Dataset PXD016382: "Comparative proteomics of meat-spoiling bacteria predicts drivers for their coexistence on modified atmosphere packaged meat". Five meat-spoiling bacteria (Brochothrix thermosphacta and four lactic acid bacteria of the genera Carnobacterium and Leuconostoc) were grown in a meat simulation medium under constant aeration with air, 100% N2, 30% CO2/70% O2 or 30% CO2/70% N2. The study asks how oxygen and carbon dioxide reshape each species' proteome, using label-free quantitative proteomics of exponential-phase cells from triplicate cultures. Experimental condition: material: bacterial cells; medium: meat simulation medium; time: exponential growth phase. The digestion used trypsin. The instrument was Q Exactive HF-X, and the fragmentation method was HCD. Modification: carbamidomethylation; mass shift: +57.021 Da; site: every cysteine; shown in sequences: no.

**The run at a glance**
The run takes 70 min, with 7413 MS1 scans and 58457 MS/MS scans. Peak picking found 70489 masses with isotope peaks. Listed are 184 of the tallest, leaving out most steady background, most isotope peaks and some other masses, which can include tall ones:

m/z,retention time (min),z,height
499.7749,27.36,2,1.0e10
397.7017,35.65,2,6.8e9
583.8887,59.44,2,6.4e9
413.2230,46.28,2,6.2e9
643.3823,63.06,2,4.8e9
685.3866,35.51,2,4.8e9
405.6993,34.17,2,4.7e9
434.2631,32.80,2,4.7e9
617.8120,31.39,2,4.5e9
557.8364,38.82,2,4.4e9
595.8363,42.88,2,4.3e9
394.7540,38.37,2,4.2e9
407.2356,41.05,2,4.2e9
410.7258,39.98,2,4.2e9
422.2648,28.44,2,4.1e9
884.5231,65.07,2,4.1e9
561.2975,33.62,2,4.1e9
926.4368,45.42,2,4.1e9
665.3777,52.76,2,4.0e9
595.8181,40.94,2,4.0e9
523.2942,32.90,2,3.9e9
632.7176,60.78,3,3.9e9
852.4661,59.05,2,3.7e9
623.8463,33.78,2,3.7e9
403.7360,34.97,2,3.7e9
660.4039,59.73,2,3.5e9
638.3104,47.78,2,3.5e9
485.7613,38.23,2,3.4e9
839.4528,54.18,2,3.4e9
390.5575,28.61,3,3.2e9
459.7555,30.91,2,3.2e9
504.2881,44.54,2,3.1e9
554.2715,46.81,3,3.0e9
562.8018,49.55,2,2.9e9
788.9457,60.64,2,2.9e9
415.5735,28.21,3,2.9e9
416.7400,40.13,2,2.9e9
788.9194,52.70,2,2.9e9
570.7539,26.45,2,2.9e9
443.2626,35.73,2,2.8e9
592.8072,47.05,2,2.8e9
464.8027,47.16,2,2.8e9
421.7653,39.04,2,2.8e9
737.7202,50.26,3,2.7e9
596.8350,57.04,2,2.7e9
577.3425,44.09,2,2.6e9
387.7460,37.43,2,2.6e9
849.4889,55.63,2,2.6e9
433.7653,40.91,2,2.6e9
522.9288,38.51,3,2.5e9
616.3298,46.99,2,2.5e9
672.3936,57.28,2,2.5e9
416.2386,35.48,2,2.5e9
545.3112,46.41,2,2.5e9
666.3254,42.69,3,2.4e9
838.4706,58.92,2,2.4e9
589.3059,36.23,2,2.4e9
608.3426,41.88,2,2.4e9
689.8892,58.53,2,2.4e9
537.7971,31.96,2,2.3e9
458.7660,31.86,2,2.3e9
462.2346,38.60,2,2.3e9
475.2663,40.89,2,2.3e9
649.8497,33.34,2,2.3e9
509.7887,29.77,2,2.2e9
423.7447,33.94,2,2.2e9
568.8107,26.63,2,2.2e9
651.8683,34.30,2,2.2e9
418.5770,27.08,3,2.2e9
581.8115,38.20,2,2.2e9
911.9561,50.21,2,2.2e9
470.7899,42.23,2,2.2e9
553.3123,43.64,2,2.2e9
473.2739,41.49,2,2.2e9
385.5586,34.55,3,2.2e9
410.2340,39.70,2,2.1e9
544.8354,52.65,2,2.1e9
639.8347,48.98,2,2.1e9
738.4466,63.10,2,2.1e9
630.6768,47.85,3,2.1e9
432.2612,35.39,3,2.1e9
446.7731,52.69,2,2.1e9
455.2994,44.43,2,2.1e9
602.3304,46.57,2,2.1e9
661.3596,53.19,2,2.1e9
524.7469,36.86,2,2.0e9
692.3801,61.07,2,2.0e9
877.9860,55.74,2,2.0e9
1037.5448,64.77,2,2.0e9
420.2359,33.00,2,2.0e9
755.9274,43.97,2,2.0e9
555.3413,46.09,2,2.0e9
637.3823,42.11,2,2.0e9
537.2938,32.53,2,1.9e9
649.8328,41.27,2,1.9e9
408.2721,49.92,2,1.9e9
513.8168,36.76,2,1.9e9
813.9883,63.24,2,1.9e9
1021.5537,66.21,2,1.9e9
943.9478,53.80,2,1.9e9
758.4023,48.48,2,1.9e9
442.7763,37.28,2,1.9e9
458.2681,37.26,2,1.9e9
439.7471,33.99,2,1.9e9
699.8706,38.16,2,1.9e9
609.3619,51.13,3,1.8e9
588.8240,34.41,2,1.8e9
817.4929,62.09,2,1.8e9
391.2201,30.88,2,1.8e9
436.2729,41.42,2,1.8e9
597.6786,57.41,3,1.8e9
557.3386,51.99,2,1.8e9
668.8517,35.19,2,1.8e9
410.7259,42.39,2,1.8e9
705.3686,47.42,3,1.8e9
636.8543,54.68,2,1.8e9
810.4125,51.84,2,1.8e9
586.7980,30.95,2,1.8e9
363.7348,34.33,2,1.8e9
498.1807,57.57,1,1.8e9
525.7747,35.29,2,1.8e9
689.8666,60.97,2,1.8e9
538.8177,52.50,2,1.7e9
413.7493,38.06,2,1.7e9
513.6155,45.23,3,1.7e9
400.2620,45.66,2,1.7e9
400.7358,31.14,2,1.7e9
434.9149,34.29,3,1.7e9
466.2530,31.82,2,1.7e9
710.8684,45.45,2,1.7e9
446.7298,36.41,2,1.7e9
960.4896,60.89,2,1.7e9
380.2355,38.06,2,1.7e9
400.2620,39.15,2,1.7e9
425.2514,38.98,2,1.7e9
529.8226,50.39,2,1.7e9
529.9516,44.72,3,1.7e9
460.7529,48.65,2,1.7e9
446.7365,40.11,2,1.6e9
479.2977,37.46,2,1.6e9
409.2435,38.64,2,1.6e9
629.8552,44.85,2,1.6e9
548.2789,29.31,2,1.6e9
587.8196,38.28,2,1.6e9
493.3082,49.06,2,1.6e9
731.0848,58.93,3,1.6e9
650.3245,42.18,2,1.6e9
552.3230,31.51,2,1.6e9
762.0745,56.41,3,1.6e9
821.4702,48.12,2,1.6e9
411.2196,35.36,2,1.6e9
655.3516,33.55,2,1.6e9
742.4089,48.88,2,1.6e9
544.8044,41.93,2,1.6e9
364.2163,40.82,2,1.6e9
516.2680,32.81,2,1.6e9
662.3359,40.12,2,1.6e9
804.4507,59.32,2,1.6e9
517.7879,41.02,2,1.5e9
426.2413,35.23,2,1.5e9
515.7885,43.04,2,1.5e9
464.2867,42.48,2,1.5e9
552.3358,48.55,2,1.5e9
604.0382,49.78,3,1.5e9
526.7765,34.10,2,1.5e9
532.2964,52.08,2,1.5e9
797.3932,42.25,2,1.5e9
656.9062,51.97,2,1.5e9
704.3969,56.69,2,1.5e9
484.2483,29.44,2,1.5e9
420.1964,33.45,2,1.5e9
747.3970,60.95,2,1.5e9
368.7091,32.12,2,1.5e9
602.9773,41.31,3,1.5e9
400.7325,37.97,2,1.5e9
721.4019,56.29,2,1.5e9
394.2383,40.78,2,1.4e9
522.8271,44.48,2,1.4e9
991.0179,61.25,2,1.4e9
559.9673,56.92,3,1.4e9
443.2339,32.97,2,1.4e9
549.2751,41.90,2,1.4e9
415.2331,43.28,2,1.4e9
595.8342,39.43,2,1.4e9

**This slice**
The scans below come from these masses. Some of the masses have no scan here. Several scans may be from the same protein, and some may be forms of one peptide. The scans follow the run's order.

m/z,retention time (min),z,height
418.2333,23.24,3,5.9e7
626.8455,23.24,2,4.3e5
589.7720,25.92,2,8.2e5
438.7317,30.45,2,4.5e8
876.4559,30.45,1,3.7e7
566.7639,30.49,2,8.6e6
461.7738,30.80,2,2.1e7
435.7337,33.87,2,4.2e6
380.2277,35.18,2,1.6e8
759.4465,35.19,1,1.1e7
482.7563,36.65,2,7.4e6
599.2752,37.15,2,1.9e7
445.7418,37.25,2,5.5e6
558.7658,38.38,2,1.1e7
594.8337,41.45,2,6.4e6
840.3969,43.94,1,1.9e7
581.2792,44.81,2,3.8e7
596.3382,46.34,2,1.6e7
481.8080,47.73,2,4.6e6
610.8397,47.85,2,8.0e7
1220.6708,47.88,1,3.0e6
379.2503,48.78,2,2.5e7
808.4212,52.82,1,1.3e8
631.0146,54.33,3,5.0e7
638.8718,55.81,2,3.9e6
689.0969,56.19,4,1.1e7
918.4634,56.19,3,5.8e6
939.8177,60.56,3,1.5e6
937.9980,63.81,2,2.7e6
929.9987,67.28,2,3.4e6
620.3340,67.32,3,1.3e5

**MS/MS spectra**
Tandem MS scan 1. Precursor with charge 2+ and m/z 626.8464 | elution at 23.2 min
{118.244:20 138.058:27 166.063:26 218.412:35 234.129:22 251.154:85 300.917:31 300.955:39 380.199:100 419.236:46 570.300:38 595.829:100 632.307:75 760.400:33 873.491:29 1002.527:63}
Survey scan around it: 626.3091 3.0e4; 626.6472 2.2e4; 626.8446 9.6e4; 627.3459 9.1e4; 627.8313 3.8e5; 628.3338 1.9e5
Fragment annotation: 251.154: b2, 380.199: b3, 570.300: y10^2+, 632.307: y6, 760.400: y7, 873.491: y8, 1002.527: y9
Best candidate: LHELKPSEGSR
Confidence in the match: probable
Source protein: Large ribosomal subunit protein uL15 (rplO, A0A1D2LJQ8)

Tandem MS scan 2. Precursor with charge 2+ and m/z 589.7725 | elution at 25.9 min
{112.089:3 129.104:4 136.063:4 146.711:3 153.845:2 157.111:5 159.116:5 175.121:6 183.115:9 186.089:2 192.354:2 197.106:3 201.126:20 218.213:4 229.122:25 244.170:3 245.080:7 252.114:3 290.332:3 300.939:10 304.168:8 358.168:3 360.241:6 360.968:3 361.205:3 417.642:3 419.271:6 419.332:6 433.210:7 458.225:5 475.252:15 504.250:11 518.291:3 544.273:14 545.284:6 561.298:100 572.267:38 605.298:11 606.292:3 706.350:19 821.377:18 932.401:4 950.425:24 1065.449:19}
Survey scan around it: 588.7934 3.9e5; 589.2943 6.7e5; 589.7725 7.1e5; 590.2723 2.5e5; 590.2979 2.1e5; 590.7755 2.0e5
Fragment annotation: 112.089: R-NH3 immonium, 157.111: y1-H2O, 175.121: y1, 201.126: a2, 229.122: b2, 304.168: y2, 358.168: b3, 433.210: y3, 504.250: y4, 605.298: y5, 706.350: y6, 821.377: y7, 932.401: y8-H2O, 950.425: y8, 1065.449: y9
Best candidate: LDEDTTAEER
Confidence in the match: secure
Source protein: Purine nucleoside phosphorylase DeoD-type (deoD, A0A1D2K8X1)

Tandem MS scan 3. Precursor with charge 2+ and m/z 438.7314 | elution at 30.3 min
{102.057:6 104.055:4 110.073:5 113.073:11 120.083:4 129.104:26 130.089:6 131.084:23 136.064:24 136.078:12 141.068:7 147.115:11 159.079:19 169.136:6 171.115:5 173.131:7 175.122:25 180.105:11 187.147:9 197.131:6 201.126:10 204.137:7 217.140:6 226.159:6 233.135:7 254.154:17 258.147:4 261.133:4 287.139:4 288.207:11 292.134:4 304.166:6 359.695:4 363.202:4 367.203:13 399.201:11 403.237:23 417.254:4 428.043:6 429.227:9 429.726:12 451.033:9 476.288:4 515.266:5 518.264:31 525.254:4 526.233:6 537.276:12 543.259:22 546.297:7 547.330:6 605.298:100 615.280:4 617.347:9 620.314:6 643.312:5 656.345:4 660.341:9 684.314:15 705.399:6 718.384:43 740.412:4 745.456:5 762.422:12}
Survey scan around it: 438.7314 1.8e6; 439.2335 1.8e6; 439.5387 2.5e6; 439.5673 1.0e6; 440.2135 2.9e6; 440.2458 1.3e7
Fragment annotation: 102.057: E immonium, 131.084: a2, 141.068: b2-H2O, 159.079: b2, 173.131: int. LS-CO, 175.122: y1, 201.126: int. LS, 254.154: b3-H2O, 287.139: y2-NH3, 304.166: y2, 359.695: y6^2+, 403.237: y3, 429.726: precursor-H2O^2+, 518.264: y4, 605.298: y5, 718.384: y6
Best candidate: GTLSDVER
Confidence in the match: secure
Source protein: Ribosome-recycling factor (frr, A0A1D2L3J1)
Another precursor seems to contribute: IGSAAITSR [z=2] - 171.115: b2, 258.147: b3, 363.202: y3, 476.288: y4, 547.330: y5, 705.399: y7, 762.422: y8

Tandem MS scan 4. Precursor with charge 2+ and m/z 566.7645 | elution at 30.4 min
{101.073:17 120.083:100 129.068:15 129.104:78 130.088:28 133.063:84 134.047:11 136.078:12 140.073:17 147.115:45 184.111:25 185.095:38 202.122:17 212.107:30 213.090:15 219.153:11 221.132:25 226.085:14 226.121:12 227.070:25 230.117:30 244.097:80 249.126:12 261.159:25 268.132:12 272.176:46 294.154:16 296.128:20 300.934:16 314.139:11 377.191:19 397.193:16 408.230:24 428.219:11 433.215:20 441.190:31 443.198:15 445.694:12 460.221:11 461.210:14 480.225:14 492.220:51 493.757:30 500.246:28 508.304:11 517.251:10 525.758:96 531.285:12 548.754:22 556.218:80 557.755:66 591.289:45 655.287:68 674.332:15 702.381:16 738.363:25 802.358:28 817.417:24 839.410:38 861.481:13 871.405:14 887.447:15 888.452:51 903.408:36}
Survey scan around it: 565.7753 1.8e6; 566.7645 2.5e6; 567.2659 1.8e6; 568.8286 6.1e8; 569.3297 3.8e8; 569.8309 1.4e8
Fragment annotation: 101.073: a1, 120.083: F immonium, 129.104: y1-H2O, 130.088: y1-NH3, 147.115: y1, 202.122: a2, 212.107: b2-H2O, 213.090: b2-NH3, 230.117: b2, 294.154: y2, 314.139: b3-NH3, 377.191: y3-CH4SO, 441.190: y3, 443.198: y7-H2O^2+, 460.221: b4-H2O, 461.210: b4-NH3, 492.220: y4-CH4SO, 556.218: y4, 557.755: precursor-H2O^2+, 591.289: y5-CH4SO, 655.287: y5, 738.363: y6-CH4SO, 802.358: y6, 839.410: y7-CH4SO, 903.408: y7
Best candidate: QTTFVDM[+15.9949]M[+15.9949]K
Confidence in the match: secure
Source protein: Purine nucleoside phosphorylase DeoD-type (deoD, A0A1D2K8X1)

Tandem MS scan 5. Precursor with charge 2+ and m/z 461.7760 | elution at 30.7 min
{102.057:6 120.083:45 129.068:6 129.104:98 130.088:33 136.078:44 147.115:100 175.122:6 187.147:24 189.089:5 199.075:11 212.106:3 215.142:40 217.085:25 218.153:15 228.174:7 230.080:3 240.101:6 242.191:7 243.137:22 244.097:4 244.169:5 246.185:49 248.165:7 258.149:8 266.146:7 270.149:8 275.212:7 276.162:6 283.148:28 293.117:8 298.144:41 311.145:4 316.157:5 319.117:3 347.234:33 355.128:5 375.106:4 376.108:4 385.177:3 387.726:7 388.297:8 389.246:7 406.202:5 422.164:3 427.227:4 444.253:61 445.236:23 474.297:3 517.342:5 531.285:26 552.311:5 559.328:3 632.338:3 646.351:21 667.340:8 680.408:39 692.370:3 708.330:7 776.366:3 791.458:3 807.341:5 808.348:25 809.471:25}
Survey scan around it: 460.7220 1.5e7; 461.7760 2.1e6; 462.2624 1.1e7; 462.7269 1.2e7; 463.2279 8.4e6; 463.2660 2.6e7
Fragment annotation: 102.057: E immonium, 129.104: y1-H2O, 130.088: y1-NH3, 136.078: Y immonium, 147.115: y1, 215.142: a2, 243.137: b2, 275.212: y2, 388.297: y3, 406.202: b3, 422.164: int. EYE, 517.342: y4, 680.408: y5
Best candidate: IEYELKK
Confidence in the match: favoured
Source protein: Aminopeptidase P family protein (ykvY, A0A1D2LE84), if the peptide is right

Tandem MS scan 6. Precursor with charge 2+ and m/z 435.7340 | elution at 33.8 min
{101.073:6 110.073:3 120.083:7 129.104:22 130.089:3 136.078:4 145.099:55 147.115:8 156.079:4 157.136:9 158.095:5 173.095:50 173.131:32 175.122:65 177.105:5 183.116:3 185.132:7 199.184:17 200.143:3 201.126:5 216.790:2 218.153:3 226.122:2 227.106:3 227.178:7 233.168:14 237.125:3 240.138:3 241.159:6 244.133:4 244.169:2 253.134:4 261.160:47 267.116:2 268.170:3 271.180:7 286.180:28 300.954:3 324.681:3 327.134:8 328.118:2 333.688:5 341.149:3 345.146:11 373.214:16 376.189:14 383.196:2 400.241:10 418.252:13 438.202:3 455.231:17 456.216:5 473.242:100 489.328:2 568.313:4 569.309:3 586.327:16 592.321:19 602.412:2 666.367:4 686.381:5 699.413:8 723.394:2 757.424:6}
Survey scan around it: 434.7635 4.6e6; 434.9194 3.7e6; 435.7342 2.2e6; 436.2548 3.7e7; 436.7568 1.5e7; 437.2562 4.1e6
Fragment annotation: none
Best candidate: no peptide assigned

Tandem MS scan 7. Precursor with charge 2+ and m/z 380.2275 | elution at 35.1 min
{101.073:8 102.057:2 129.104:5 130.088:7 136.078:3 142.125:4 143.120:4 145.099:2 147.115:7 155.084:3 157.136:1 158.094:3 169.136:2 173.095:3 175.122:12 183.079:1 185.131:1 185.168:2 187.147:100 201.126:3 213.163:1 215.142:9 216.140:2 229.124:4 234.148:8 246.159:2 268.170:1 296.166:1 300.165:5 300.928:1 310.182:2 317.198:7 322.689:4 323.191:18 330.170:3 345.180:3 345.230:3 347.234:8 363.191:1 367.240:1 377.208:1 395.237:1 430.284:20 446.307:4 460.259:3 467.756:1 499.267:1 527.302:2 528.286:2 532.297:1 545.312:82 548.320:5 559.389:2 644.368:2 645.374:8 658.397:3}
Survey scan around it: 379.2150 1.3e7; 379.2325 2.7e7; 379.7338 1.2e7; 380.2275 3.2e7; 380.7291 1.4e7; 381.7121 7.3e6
Fragment annotation: 157.136: int. LA-CO, 158.094: y1-NH3, 175.122: y1, 185.131: int. LA, 187.147: a2, 201.126: int. ID-CO, 215.142: b2, 229.124: int. ID, 246.159: y2, 317.198: y3, 330.170: b3, 430.284: y4, 527.302: y5-H2O, 528.286: y5-NH3, 545.312: y5, 658.397: y6
Best candidate: TIDLAAR
Confidence in the match: secure
Source protein: Aminopeptidase P family protein (ykvY, A0A1D2LE84)

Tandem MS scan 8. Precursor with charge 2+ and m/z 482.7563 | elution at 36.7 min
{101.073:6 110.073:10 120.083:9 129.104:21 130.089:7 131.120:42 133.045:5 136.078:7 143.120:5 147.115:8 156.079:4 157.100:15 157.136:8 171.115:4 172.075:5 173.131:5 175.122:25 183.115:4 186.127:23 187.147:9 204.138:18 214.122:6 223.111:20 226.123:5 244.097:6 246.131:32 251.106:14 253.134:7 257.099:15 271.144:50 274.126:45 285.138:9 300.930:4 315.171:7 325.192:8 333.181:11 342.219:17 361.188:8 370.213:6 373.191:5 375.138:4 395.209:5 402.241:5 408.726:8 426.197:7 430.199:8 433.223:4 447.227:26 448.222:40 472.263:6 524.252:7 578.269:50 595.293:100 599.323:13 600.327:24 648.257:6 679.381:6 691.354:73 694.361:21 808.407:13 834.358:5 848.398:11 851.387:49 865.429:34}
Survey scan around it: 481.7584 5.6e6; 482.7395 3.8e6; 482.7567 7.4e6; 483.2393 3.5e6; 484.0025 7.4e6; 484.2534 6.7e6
Fragment annotation: 120.083: F immonium, 129.104: a2, 157.100: b2, 175.122: y1, 253.134: b3-H2O, 271.144: b3, 342.219: a4, 361.188: y3, 370.213: b4, 448.222: y4, 578.269: y5-NH3, 595.293: y5, 694.361: y6, 808.407: y7, 848.398: y8-NH3, 865.429: y8
Best candidate: VGNVFSADR
Confidence in the match: probable
Source protein: Purine nucleoside phosphorylase DeoD-type (deoD, A0A1D2K8X1)
Another precursor seems to contribute: ICIMNEGK [z=2] - 147.115: y1, 204.138: y2, 274.126: b2, 333.181: y3, 447.227: y4, 691.354: y6, 851.387: y7

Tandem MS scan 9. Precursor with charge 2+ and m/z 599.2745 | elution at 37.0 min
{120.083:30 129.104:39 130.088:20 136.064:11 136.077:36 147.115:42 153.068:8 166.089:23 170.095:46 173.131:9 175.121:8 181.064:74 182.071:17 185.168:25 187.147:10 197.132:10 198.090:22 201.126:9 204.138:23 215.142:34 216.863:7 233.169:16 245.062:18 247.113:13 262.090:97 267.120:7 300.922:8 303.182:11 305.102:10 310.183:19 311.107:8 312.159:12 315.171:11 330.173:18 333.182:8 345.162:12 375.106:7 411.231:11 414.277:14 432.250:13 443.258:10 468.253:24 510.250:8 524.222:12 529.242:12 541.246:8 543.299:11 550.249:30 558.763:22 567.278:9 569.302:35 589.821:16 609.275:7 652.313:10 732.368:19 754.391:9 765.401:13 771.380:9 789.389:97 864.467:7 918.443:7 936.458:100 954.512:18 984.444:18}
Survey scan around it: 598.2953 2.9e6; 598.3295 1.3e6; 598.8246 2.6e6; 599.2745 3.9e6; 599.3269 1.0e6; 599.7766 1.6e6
Fragment annotation: 120.083: F immonium, 129.104: y1-H2O, 130.088: y1-NH3, 136.077: Y immonium, 147.115: y1, 198.090: b2-CH4SO, 245.062: b2-NH3, 262.090: b2, 310.183: y2, 345.162: b3-CH4SO, 411.231: y3, 468.253: y4, 567.278: precursor-CH4SO^2+, 569.302: y5, 732.368: y6, 771.380: y7-H2O, 789.389: y7, 918.443: y8-H2O, 936.458: y8
Best candidate: NM[+15.9949]FGYTGTYK
Confidence in the match: secure
Source protein: Purine nucleoside phosphorylase DeoD-type (deoD, A0A1D2K8X1)

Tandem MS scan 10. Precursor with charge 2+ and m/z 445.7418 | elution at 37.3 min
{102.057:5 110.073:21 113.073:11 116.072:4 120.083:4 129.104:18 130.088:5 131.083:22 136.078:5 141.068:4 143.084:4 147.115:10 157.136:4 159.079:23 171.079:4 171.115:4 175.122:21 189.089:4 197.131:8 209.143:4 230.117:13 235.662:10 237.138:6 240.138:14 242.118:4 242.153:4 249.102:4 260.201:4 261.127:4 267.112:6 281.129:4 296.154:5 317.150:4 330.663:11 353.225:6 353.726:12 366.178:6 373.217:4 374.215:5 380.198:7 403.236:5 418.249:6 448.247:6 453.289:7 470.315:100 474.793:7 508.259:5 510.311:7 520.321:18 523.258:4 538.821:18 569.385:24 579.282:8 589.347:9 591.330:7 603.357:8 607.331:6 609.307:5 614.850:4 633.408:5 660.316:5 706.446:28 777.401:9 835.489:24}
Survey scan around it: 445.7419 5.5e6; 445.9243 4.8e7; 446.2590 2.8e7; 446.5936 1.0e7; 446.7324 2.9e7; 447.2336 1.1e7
Fragment annotation: none
Best candidate: not identified

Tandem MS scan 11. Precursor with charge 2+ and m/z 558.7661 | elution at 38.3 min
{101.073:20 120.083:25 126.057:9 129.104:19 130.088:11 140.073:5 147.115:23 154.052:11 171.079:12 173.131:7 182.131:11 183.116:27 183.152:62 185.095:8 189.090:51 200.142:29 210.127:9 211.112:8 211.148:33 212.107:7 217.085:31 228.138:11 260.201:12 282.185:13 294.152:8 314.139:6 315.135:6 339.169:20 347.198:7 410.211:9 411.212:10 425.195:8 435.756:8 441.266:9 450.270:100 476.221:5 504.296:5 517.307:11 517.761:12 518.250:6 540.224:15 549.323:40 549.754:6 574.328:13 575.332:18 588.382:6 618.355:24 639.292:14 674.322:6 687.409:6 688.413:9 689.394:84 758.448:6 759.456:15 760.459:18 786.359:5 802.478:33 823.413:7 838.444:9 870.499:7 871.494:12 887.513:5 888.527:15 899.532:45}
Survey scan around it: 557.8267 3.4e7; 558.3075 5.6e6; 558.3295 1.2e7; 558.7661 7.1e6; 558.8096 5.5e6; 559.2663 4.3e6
Compared with scan 4, the neutral mass is about 16.00 Da lighter. Recurring here: scan 4's y1 and y2. Moved by the same mass: that scan's y3 to 425.195, y4 to 540.224, y5 to 639.292, y6 to 786.359.
Fragment annotation: 101.073: a1, 120.083: F immonium, 129.104: y1-H2O, 130.088: y1-NH3, 147.115: y1, 212.107: b2-H2O, 294.152: y2, 314.139: b3-NH3, 425.195: y3, 476.221: y4-CH4SO, 540.224: y4, 549.754: precursor-H2O^2+, 639.292: y5, 674.322: b6-H2O, 786.359: y6, 823.413: y7-CH4SO
Best candidate: QTTFVDMM[+15.9949]K
Confidence in the match: probable
Runners-up: QTTFVDM[+15.9949]MK (outside chance)
The doubt is over which residue is modified.
Source protein: Purine nucleoside phosphorylase DeoD-type (deoD, A0A1D2K8X1)

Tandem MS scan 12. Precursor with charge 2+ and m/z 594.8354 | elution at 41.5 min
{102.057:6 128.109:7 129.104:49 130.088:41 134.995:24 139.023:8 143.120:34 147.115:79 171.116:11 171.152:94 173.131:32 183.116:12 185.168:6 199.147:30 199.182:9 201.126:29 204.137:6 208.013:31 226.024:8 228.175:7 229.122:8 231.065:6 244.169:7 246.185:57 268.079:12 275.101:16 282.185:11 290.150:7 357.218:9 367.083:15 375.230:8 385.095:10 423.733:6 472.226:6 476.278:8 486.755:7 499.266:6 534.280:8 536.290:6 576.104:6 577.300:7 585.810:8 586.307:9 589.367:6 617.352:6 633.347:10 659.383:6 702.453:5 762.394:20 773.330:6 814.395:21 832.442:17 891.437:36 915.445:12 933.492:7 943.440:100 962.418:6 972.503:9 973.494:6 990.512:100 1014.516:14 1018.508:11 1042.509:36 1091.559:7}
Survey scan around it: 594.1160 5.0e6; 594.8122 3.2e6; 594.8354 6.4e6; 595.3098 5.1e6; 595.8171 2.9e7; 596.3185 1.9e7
Fragment annotation: 129.104: y1-H2O, 130.088: y1-NH3, 147.115: y1, 171.152: a2, 199.147: b2, 228.175: a3, 357.218: b4, 486.755: y9-H2O^2+, 536.290: y10-H2O^2+, 617.352: y5, 832.442: y7, 933.492: y8, 972.503: y9-H2O, 973.494: y9-NH3, 990.512: y9
Best candidate: VVGTSQNGWLK
Confidence in the match: probable
Source protein: Lysozyme (CNY62_01420, A0A1D2L7R0)
Another precursor seems to contribute: VTVEEVNAAMK [z=2] - 201.126: b2, 534.280: y5, 633.347: y6, 762.394: y7, 891.437: y8, 1091.559: y10

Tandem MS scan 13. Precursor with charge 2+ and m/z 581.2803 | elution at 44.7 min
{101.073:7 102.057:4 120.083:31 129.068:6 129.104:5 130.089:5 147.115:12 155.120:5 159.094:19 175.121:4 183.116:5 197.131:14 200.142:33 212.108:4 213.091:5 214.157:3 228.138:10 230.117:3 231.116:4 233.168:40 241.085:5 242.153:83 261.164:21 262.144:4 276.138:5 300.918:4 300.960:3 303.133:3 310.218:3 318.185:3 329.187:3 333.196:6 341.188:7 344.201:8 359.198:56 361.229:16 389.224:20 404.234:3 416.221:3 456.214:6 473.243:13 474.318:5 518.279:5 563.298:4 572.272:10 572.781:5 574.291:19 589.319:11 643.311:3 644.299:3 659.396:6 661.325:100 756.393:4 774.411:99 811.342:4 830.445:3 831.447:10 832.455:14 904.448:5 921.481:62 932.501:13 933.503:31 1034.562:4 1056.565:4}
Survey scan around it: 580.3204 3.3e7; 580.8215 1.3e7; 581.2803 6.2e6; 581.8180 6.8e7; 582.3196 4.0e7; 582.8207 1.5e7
Fragment annotation: 101.073: a1, 102.057: E immonium, 129.104: y1-H2O, 130.089: y1-NH3, 147.115: y1, 159.094: W immonium, 230.117: a2, 241.085: b2-NH3, 333.196: y2, 404.234: y3, 518.279: y4, 572.272: precursor-H2O^2+, 589.319: y5, 811.342: b7-H2O, 904.448: y7
Best candidate: QEEWANAWK
Confidence in the match: probable
Source protein: Ribosomal protein L11 methyltransferase (prmA, A0A1D2L8J4)

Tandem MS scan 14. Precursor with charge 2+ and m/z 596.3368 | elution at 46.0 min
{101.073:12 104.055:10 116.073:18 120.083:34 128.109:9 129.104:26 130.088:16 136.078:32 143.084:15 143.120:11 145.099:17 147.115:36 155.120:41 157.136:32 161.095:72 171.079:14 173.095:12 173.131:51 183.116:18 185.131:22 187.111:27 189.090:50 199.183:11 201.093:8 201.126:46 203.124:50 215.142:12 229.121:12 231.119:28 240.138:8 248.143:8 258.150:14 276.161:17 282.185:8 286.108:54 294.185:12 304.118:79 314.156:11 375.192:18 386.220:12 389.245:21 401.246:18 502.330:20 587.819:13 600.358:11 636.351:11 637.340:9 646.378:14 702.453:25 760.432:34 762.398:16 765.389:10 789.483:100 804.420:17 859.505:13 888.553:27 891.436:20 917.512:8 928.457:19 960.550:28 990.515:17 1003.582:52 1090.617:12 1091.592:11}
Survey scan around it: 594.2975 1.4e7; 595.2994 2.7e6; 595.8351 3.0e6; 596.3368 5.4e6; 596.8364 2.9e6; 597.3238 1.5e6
Fragment annotation: 129.104: y1-H2O, 130.088: y1-NH3, 147.115: y1, 161.095: a2, 171.079: b2-H2O, 189.090: b2, 258.150: y2-H2O, 276.161: y2, 286.108: b3-H2O, 304.118: b3, 389.245: y3, 401.246: int. SSIL, 502.330: y4, 587.819: precursor-NH3^2+, 702.453: y6, 789.483: y7, 888.553: y8, 1003.582: y9, 1090.617: y10
Best candidate: TSDVSSILIEK
Confidence in the match: secure
Source protein: Aminopeptidase P family protein (ykvY, A0A1D2LE84)
Another precursor seems to contribute: VMTVGDTQLVK [z=2] - 231.119: b2, 760.432: y7, 859.505: y8, 960.550: y9, 1091.592: y10

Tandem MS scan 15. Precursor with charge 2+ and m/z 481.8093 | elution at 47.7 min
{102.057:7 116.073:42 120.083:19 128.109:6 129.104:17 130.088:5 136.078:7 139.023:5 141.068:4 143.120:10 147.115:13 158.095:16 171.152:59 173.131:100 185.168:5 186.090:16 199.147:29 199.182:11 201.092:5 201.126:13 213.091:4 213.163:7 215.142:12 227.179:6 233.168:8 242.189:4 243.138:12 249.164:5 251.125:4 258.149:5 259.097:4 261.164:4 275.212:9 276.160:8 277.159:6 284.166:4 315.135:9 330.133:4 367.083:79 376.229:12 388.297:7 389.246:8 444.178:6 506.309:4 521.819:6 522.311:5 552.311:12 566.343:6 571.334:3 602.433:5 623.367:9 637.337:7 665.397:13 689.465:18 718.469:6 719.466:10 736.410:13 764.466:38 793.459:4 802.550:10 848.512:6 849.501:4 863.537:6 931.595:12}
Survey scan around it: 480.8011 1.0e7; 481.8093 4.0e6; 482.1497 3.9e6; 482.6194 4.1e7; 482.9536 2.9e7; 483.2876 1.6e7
Fragment annotation: 102.057: E immonium, 129.104: y1-H2O, 130.088: y1-NH3, 136.078: Y immonium, 147.115: y1, 171.152: a2, 199.147: b2, 258.149: y2-H2O, 276.160: y2, 376.229: int. VLY, 389.246: y3, 552.311: y4, 665.397: y5, 764.466: y6, 863.537: y7
Best candidate: VVVLYIEK
Confidence in the match: secure
Source protein: Peptidase S51 dipeptidase E (BTBSAS_140004, A0A1D2L3E9)
Another precursor seems to contribute: SINAEEISTIIKK [z=3] - 201.126: b2, 275.212: y2, 388.297: y3, 602.433: y5, 689.465: y6, 802.550: y7, 931.595: y8

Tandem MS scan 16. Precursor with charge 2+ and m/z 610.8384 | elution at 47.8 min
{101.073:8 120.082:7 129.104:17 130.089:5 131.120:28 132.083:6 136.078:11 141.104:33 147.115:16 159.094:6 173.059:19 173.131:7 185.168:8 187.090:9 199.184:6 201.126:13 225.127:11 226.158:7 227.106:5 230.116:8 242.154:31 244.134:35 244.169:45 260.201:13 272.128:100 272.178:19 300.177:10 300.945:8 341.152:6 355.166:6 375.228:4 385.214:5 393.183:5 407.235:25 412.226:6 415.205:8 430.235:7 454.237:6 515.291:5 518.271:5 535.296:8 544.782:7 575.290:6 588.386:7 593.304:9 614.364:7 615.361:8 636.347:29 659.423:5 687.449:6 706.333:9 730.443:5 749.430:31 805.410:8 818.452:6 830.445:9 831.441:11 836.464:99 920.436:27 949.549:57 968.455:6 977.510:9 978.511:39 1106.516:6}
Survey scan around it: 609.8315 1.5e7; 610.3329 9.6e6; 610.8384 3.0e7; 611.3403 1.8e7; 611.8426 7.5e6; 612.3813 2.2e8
Fragment annotation: 101.073: Q immonium, 129.104: y1-H2O, 130.089: y1-NH3, 136.078: Y immonium, 147.115: y1, 173.059: b2, 173.131: int. IS-CO, 201.126: int. IS, 226.158: y2-H2O, 230.116: int. TQ, 244.134: a3, 244.169: y2, 272.128: b3, 385.214: b4, 393.183: int. TQY, 407.235: y3, 430.235: int. SLTQ, 454.237: b5-H2O, 518.271: y4-NH3, 535.296: y4, 636.347: y5, 749.430: y6, 818.452: y7-H2O, 836.464: y7, 949.549: y8, 977.510: b9
Best candidate: DGVISLTQYPK
Confidence in the match: secure
Source protein: Aminopeptidase P family protein (ykvY, A0A1D2LE84)
Another precursor seems to contribute: LWDVSDEDLK [z=2] - 260.201: y2, 300.177: b2, 375.228: y3, 415.205: b3, 706.333: y6, 805.410: y7, 920.436: y8, 1106.516: y9

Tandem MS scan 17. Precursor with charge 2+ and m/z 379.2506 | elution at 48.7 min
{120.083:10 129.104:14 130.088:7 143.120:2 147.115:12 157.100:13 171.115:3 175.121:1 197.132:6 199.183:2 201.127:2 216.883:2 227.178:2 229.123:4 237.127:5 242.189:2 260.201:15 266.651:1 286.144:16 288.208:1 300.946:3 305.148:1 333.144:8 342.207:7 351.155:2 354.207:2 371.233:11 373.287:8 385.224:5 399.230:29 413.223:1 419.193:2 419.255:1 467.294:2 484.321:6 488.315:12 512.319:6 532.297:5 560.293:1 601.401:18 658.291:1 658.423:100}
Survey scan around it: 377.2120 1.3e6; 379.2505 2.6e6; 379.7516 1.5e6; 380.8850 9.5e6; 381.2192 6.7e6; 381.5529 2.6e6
Fragment annotation: 129.104: a2, 130.088: y1-NH3, 143.120: int. GL-CO, 147.115: y1, 157.100: b2, 171.115: int. GL, 199.183: int. LI-CO, 201.127: int. LD-CO, 227.178: int. LI, 229.123: int. LD, 242.189: a3, 260.201: y2, 286.144: int. GLD, 342.207: int. LDL, 373.287: y3, 399.230: int. GLDL, 488.315: y4, 601.401: y5, 658.423: y6
Best candidate: VGLDLIK
Confidence in the match: secure
Source protein: Lysozyme (CNY62_01420, A0A1D2L7R0)

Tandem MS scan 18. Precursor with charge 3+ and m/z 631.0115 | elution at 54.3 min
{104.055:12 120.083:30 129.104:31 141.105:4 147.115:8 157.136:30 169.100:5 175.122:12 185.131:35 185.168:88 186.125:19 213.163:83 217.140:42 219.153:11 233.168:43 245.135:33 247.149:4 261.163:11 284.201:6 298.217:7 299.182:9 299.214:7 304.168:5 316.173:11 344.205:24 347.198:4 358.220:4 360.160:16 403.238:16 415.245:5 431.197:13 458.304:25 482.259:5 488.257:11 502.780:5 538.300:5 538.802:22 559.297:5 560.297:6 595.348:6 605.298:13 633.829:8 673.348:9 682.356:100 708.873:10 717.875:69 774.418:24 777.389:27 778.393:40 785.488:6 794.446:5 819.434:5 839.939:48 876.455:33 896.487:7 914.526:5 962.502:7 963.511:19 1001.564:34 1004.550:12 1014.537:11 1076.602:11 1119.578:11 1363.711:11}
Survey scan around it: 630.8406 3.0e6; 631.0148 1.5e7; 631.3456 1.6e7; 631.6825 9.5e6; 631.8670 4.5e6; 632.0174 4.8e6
Relative to scan 3, the neutral mass is about 1014.56 Da heavier. Recurring here: scan 3's y1, y2, y3 and y5.
Fragment annotation: 104.055: M immonium, 120.083: F immonium, 141.105: int. AP-CO, 157.136: int. IA-CO, 169.100: int. AP, 175.122: y1, 185.131: int. IA, 185.168: a2, 186.125: int. KG, 213.163: b2, 217.140: int. LM-CO, 245.135: int. LM, 304.168: y2, 316.173: int. MIA, 344.205: b3, 358.220: int. LMI, 360.160: int. PFD, 403.238: y3, 431.197: int. APFD, 488.257: int. PFDK, 502.780: y9^2+, 560.297: y10^2+, 605.298: y5, 633.829: y11^2+, 673.348: y12-H2O^2+, 682.356: y12^2+, 708.873: y13-H2O^2+, 717.875: y13^2+, 774.418: y14^2+, 819.434: y7, 839.939: y15^2+, 876.455: y8, 896.487: y16^2+, 1004.550: y9, 1119.578: y10, 1363.711: y12
Best candidate: VLMIAPFDKGTLSDVER
Confidence in the match: secure
Source protein: Ribosome-recycling factor (frr, A0A1D2L3J1)

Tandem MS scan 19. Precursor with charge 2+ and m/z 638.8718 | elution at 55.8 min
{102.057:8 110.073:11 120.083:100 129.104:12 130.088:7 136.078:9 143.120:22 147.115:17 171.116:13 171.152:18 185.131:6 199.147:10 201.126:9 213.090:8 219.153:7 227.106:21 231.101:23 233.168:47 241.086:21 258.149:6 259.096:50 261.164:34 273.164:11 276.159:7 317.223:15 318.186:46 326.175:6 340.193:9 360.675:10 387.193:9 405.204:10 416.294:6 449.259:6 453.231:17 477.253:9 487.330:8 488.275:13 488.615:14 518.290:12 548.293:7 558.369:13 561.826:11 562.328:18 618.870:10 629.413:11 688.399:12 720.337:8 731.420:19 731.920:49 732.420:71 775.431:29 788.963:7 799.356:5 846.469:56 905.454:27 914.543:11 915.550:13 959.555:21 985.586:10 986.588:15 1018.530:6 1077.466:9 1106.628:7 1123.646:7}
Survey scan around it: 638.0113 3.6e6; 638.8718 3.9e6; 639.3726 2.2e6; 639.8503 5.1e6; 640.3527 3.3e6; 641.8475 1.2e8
Fragment annotation: 102.057: E immonium, 120.083: F immonium, 129.104: y1-H2O, 130.088: y1-NH3, 143.120: a2, 147.115: y1, 171.116: b2, 258.149: y2-H2O, 276.159: y2, 318.186: b3, 387.193: y3-H2O, 405.204: y3, 518.290: y4, 688.399: y6, 775.431: y7, 846.469: y8, 959.555: y9, 1106.628: y10
Best candidate: GLFIASGIIEEK
Confidence in the match: secure
Source protein: Ribosomal protein L11 methyltransferase (prmA, A0A1D2L8J4)

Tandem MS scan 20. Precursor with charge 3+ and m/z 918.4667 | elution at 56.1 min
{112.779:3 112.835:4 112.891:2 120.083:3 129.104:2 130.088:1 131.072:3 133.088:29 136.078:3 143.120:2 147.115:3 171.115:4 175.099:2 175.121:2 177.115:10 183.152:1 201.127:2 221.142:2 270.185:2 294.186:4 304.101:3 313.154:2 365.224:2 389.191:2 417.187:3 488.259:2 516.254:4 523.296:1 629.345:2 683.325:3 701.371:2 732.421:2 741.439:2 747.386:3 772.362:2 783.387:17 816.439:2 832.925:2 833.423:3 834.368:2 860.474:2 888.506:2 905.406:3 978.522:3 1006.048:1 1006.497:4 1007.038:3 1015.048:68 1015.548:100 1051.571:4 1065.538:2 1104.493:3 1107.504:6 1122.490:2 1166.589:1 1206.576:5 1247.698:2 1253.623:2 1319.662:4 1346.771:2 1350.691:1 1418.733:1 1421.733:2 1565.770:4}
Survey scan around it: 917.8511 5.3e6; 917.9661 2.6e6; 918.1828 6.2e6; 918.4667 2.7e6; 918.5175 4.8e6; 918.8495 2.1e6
Fragment annotation: 120.083: F immonium, 129.104: y1-H2O, 130.088: y1-NH3, 136.078: Y immonium, 147.115: y1, 747.386: y6, 816.439: y14^2+, 860.474: y7, 1104.493: b10-H2O, 1122.490: b10, 1350.691: y11, 1421.733: y12
Best candidate: NTFSHGVDYTPIADFDLLHTAYQK
Confidence in the match: probable
Source protein: Purine nucleoside phosphorylase DeoD-type (deoD, A0A1D2K8X1)

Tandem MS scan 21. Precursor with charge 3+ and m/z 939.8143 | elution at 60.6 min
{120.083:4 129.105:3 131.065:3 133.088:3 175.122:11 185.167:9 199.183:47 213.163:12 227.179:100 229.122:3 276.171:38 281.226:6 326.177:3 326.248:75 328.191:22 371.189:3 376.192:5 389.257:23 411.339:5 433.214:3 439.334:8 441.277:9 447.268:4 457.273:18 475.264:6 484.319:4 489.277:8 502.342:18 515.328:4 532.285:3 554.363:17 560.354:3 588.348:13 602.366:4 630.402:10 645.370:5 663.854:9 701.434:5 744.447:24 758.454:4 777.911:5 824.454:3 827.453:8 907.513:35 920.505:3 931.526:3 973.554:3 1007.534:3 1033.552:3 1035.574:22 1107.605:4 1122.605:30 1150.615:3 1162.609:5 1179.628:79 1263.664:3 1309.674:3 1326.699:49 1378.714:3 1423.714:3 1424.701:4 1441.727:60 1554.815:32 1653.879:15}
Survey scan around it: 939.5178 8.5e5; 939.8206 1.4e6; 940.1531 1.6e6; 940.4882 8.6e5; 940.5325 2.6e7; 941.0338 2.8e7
Fragment annotation: 120.083: F immonium, 129.105: a2, 515.328: y5, 824.454: y17^2+, 920.505: y9, 1007.534: y10, 1033.552: y21^2+, 1150.615: y23^2+, 1263.664: y13
Best candidate: GVTEMSFSTMVLTGINAASPHGNPGLTK
Confidence in the match: uncertain
Source protein: Aminopeptidase P family protein (ykvY, A0A1D2LE84), if the peptide is right
Another precursor seems to contribute: IIVLDFGSQYNQLITR [z=2] - 175.122: y1, 227.179: b2, 276.171: y2, 326.248: b3, 389.257: y3, 439.334: b4, 502.342: y4, 554.363: b5, 630.402: y5, 701.434: b6, 744.447: y6, 758.454: b7, 907.513: y7, 973.554: b9, 1035.574: y8, 1122.605: y9, 1179.628: y10, 1326.699: y11, 1378.714: b12, 1441.727: y12, 1554.815: y13, 1653.879: y14

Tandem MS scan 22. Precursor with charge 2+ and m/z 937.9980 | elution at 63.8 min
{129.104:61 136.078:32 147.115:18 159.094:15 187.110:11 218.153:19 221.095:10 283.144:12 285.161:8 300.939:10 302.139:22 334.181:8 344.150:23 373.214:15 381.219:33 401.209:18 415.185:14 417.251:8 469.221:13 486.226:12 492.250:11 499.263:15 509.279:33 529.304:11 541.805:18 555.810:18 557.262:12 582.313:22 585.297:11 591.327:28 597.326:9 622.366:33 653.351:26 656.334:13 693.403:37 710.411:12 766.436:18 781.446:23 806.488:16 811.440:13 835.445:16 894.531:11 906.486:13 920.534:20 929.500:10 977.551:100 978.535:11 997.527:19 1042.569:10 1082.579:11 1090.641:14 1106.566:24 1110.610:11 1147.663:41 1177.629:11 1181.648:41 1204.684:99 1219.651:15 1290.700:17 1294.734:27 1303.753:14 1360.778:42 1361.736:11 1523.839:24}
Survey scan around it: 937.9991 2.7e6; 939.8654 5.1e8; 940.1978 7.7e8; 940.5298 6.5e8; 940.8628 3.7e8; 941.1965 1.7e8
Fragment annotation: 187.110: a2, 344.150: b3, 417.251: y3, 585.297: b6, 656.334: b7, 835.445: y7, 906.486: y8, 1042.569: y10-CH4SO, 1106.566: y10, 1219.651: y11, 1290.700: y12, 1361.736: y13
Best candidate: VDEVAAAIEAAGM[+15.9949]TIIER
Confidence in the match: probable
Source protein: Ribosomal protein L11 methyltransferase (prmA, A0A1D2L8J4)

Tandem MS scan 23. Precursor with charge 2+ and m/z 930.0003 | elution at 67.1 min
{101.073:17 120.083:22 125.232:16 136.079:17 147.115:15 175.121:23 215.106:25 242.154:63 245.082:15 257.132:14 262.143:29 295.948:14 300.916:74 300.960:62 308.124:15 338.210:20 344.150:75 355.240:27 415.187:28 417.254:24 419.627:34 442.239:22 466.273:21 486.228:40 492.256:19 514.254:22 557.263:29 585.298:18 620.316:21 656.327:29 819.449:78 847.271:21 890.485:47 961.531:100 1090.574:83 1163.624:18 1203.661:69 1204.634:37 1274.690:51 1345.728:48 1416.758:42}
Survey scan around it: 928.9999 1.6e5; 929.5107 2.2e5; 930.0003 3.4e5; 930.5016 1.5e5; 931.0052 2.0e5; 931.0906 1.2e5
Compared with scan 22, this peptide measures about 16.00 Da lighter. Shared peaks include that scan's b3, b6, b7 and y3. Moved by the same mass: that scan's y7 to 819.449, y8 to 890.485, y10 to 1090.574, y11 to 1203.661, y12 to 1274.690.
Fragment annotation: 175.121: y1, 215.106: b2, 242.154: int. VAA, 245.082: int. DE, 344.150: b3, 415.187: int. DEVA, 417.254: y3, 514.254: b5, 585.298: b6, 656.327: b7, 819.449: y7, 890.485: y8, 961.531: y9, 1090.574: y10, 1203.661: y11, 1274.690: y12, 1345.728: y13, 1416.758: y14
Best candidate: VDEVAAAIEAAGMTIIER
Confidence in the match: secure
Source protein: Ribosomal protein L11 methyltransferase (prmA, A0A1D2L8J4)

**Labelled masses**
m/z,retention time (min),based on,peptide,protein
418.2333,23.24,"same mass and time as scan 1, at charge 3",LHELKPSEGSR,rplO
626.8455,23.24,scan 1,LHELKPSEGSR,rplO
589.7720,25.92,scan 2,LDEDTTAEER,deoD
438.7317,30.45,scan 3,GTLSDVER,frr
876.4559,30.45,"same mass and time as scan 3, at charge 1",GTLSDVER,frr
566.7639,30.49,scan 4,QTTFVDM[+15.9949]M[+15.9949]K,deoD
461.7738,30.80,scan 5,IEYELKK (uncertain),"ykvY, if the peptide is right"
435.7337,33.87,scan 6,unlabelled,-
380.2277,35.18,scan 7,TIDLAAR,ykvY
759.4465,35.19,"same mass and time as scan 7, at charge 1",TIDLAAR,ykvY
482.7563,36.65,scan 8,VGNVFSADR,deoD
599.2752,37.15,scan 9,NM[+15.9949]FGYTGTYK,deoD
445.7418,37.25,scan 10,unlabelled,-
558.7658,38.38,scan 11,QTTFVDMM[+15.9949]K (site uncertain),deoD
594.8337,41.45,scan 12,VVGTSQNGWLK,Lysozyme (A0A1D2L7R0)
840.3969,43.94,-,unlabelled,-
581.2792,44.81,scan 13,QEEWANAWK,prmA
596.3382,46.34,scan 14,TSDVSSILIEK,ykvY
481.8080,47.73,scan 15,VVVLYIEK,Peptidase S51 dipeptidase E (A0A1D2L3E9)
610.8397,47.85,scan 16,DGVISLTQYPK,ykvY
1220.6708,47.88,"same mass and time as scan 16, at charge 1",DGVISLTQYPK,ykvY
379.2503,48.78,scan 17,VGLDLIK,Lysozyme (A0A1D2L7R0)
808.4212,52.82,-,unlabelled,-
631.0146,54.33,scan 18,VLMIAPFDKGTLSDVER,frr
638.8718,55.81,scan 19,GLFIASGIIEEK,prmA
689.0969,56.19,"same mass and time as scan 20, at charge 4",NTFSHGVDYTPIADFDLLHTAYQK,deoD
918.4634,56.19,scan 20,NTFSHGVDYTPIADFDLLHTAYQK,deoD
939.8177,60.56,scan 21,GVTEMSFSTMVLTGINAASPHGNPGLTK (uncertain),"ykvY, if the peptide is right"
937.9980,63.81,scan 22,VDEVAAAIEAAGM[+15.9949]TIIER,prmA
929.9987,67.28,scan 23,VDEVAAAIEAAGMTIIER,prmA
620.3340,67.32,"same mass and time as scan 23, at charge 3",VDEVAAAIEAAGMTIIER,prmA

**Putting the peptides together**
- Scans 2, 4, 8, 9, 11 and 20: 5 peptides of Purine nucleoside phosphorylase DeoD-type (deoD, A0A1D2K8X1). These scans cover residues 44-53, 118-141, 151-159 and 208-226 of its 235 residues.
- Scans 3 and 18: 2 peptides of Ribosome-recycling factor (frr, A0A1D2L3J1). These scans cover residues 64-80 of its 185 residues.
- Scans 7, 14 and 16: 3 peptides of Aminopeptidase P family protein (ykvY, A0A1D2LE84). These scans cover residues 95-105, 274-280 and 349-359 of its 365 residues. Scans 5 and 21 may belong here too.
- Scans 12 and 17: 2 peptides of Lysozyme (CNY62_01420, A0A1D2L7R0). These scans cover residues 6-12 and 250-260 of its 279 residues.
- Scans 13, 19, 22 and 23: 3 peptides of Ribosomal protein L11 methyltransferase (prmA, A0A1D2L8J4). These scans cover residues 107-115 and 269-298 of its 313 residues.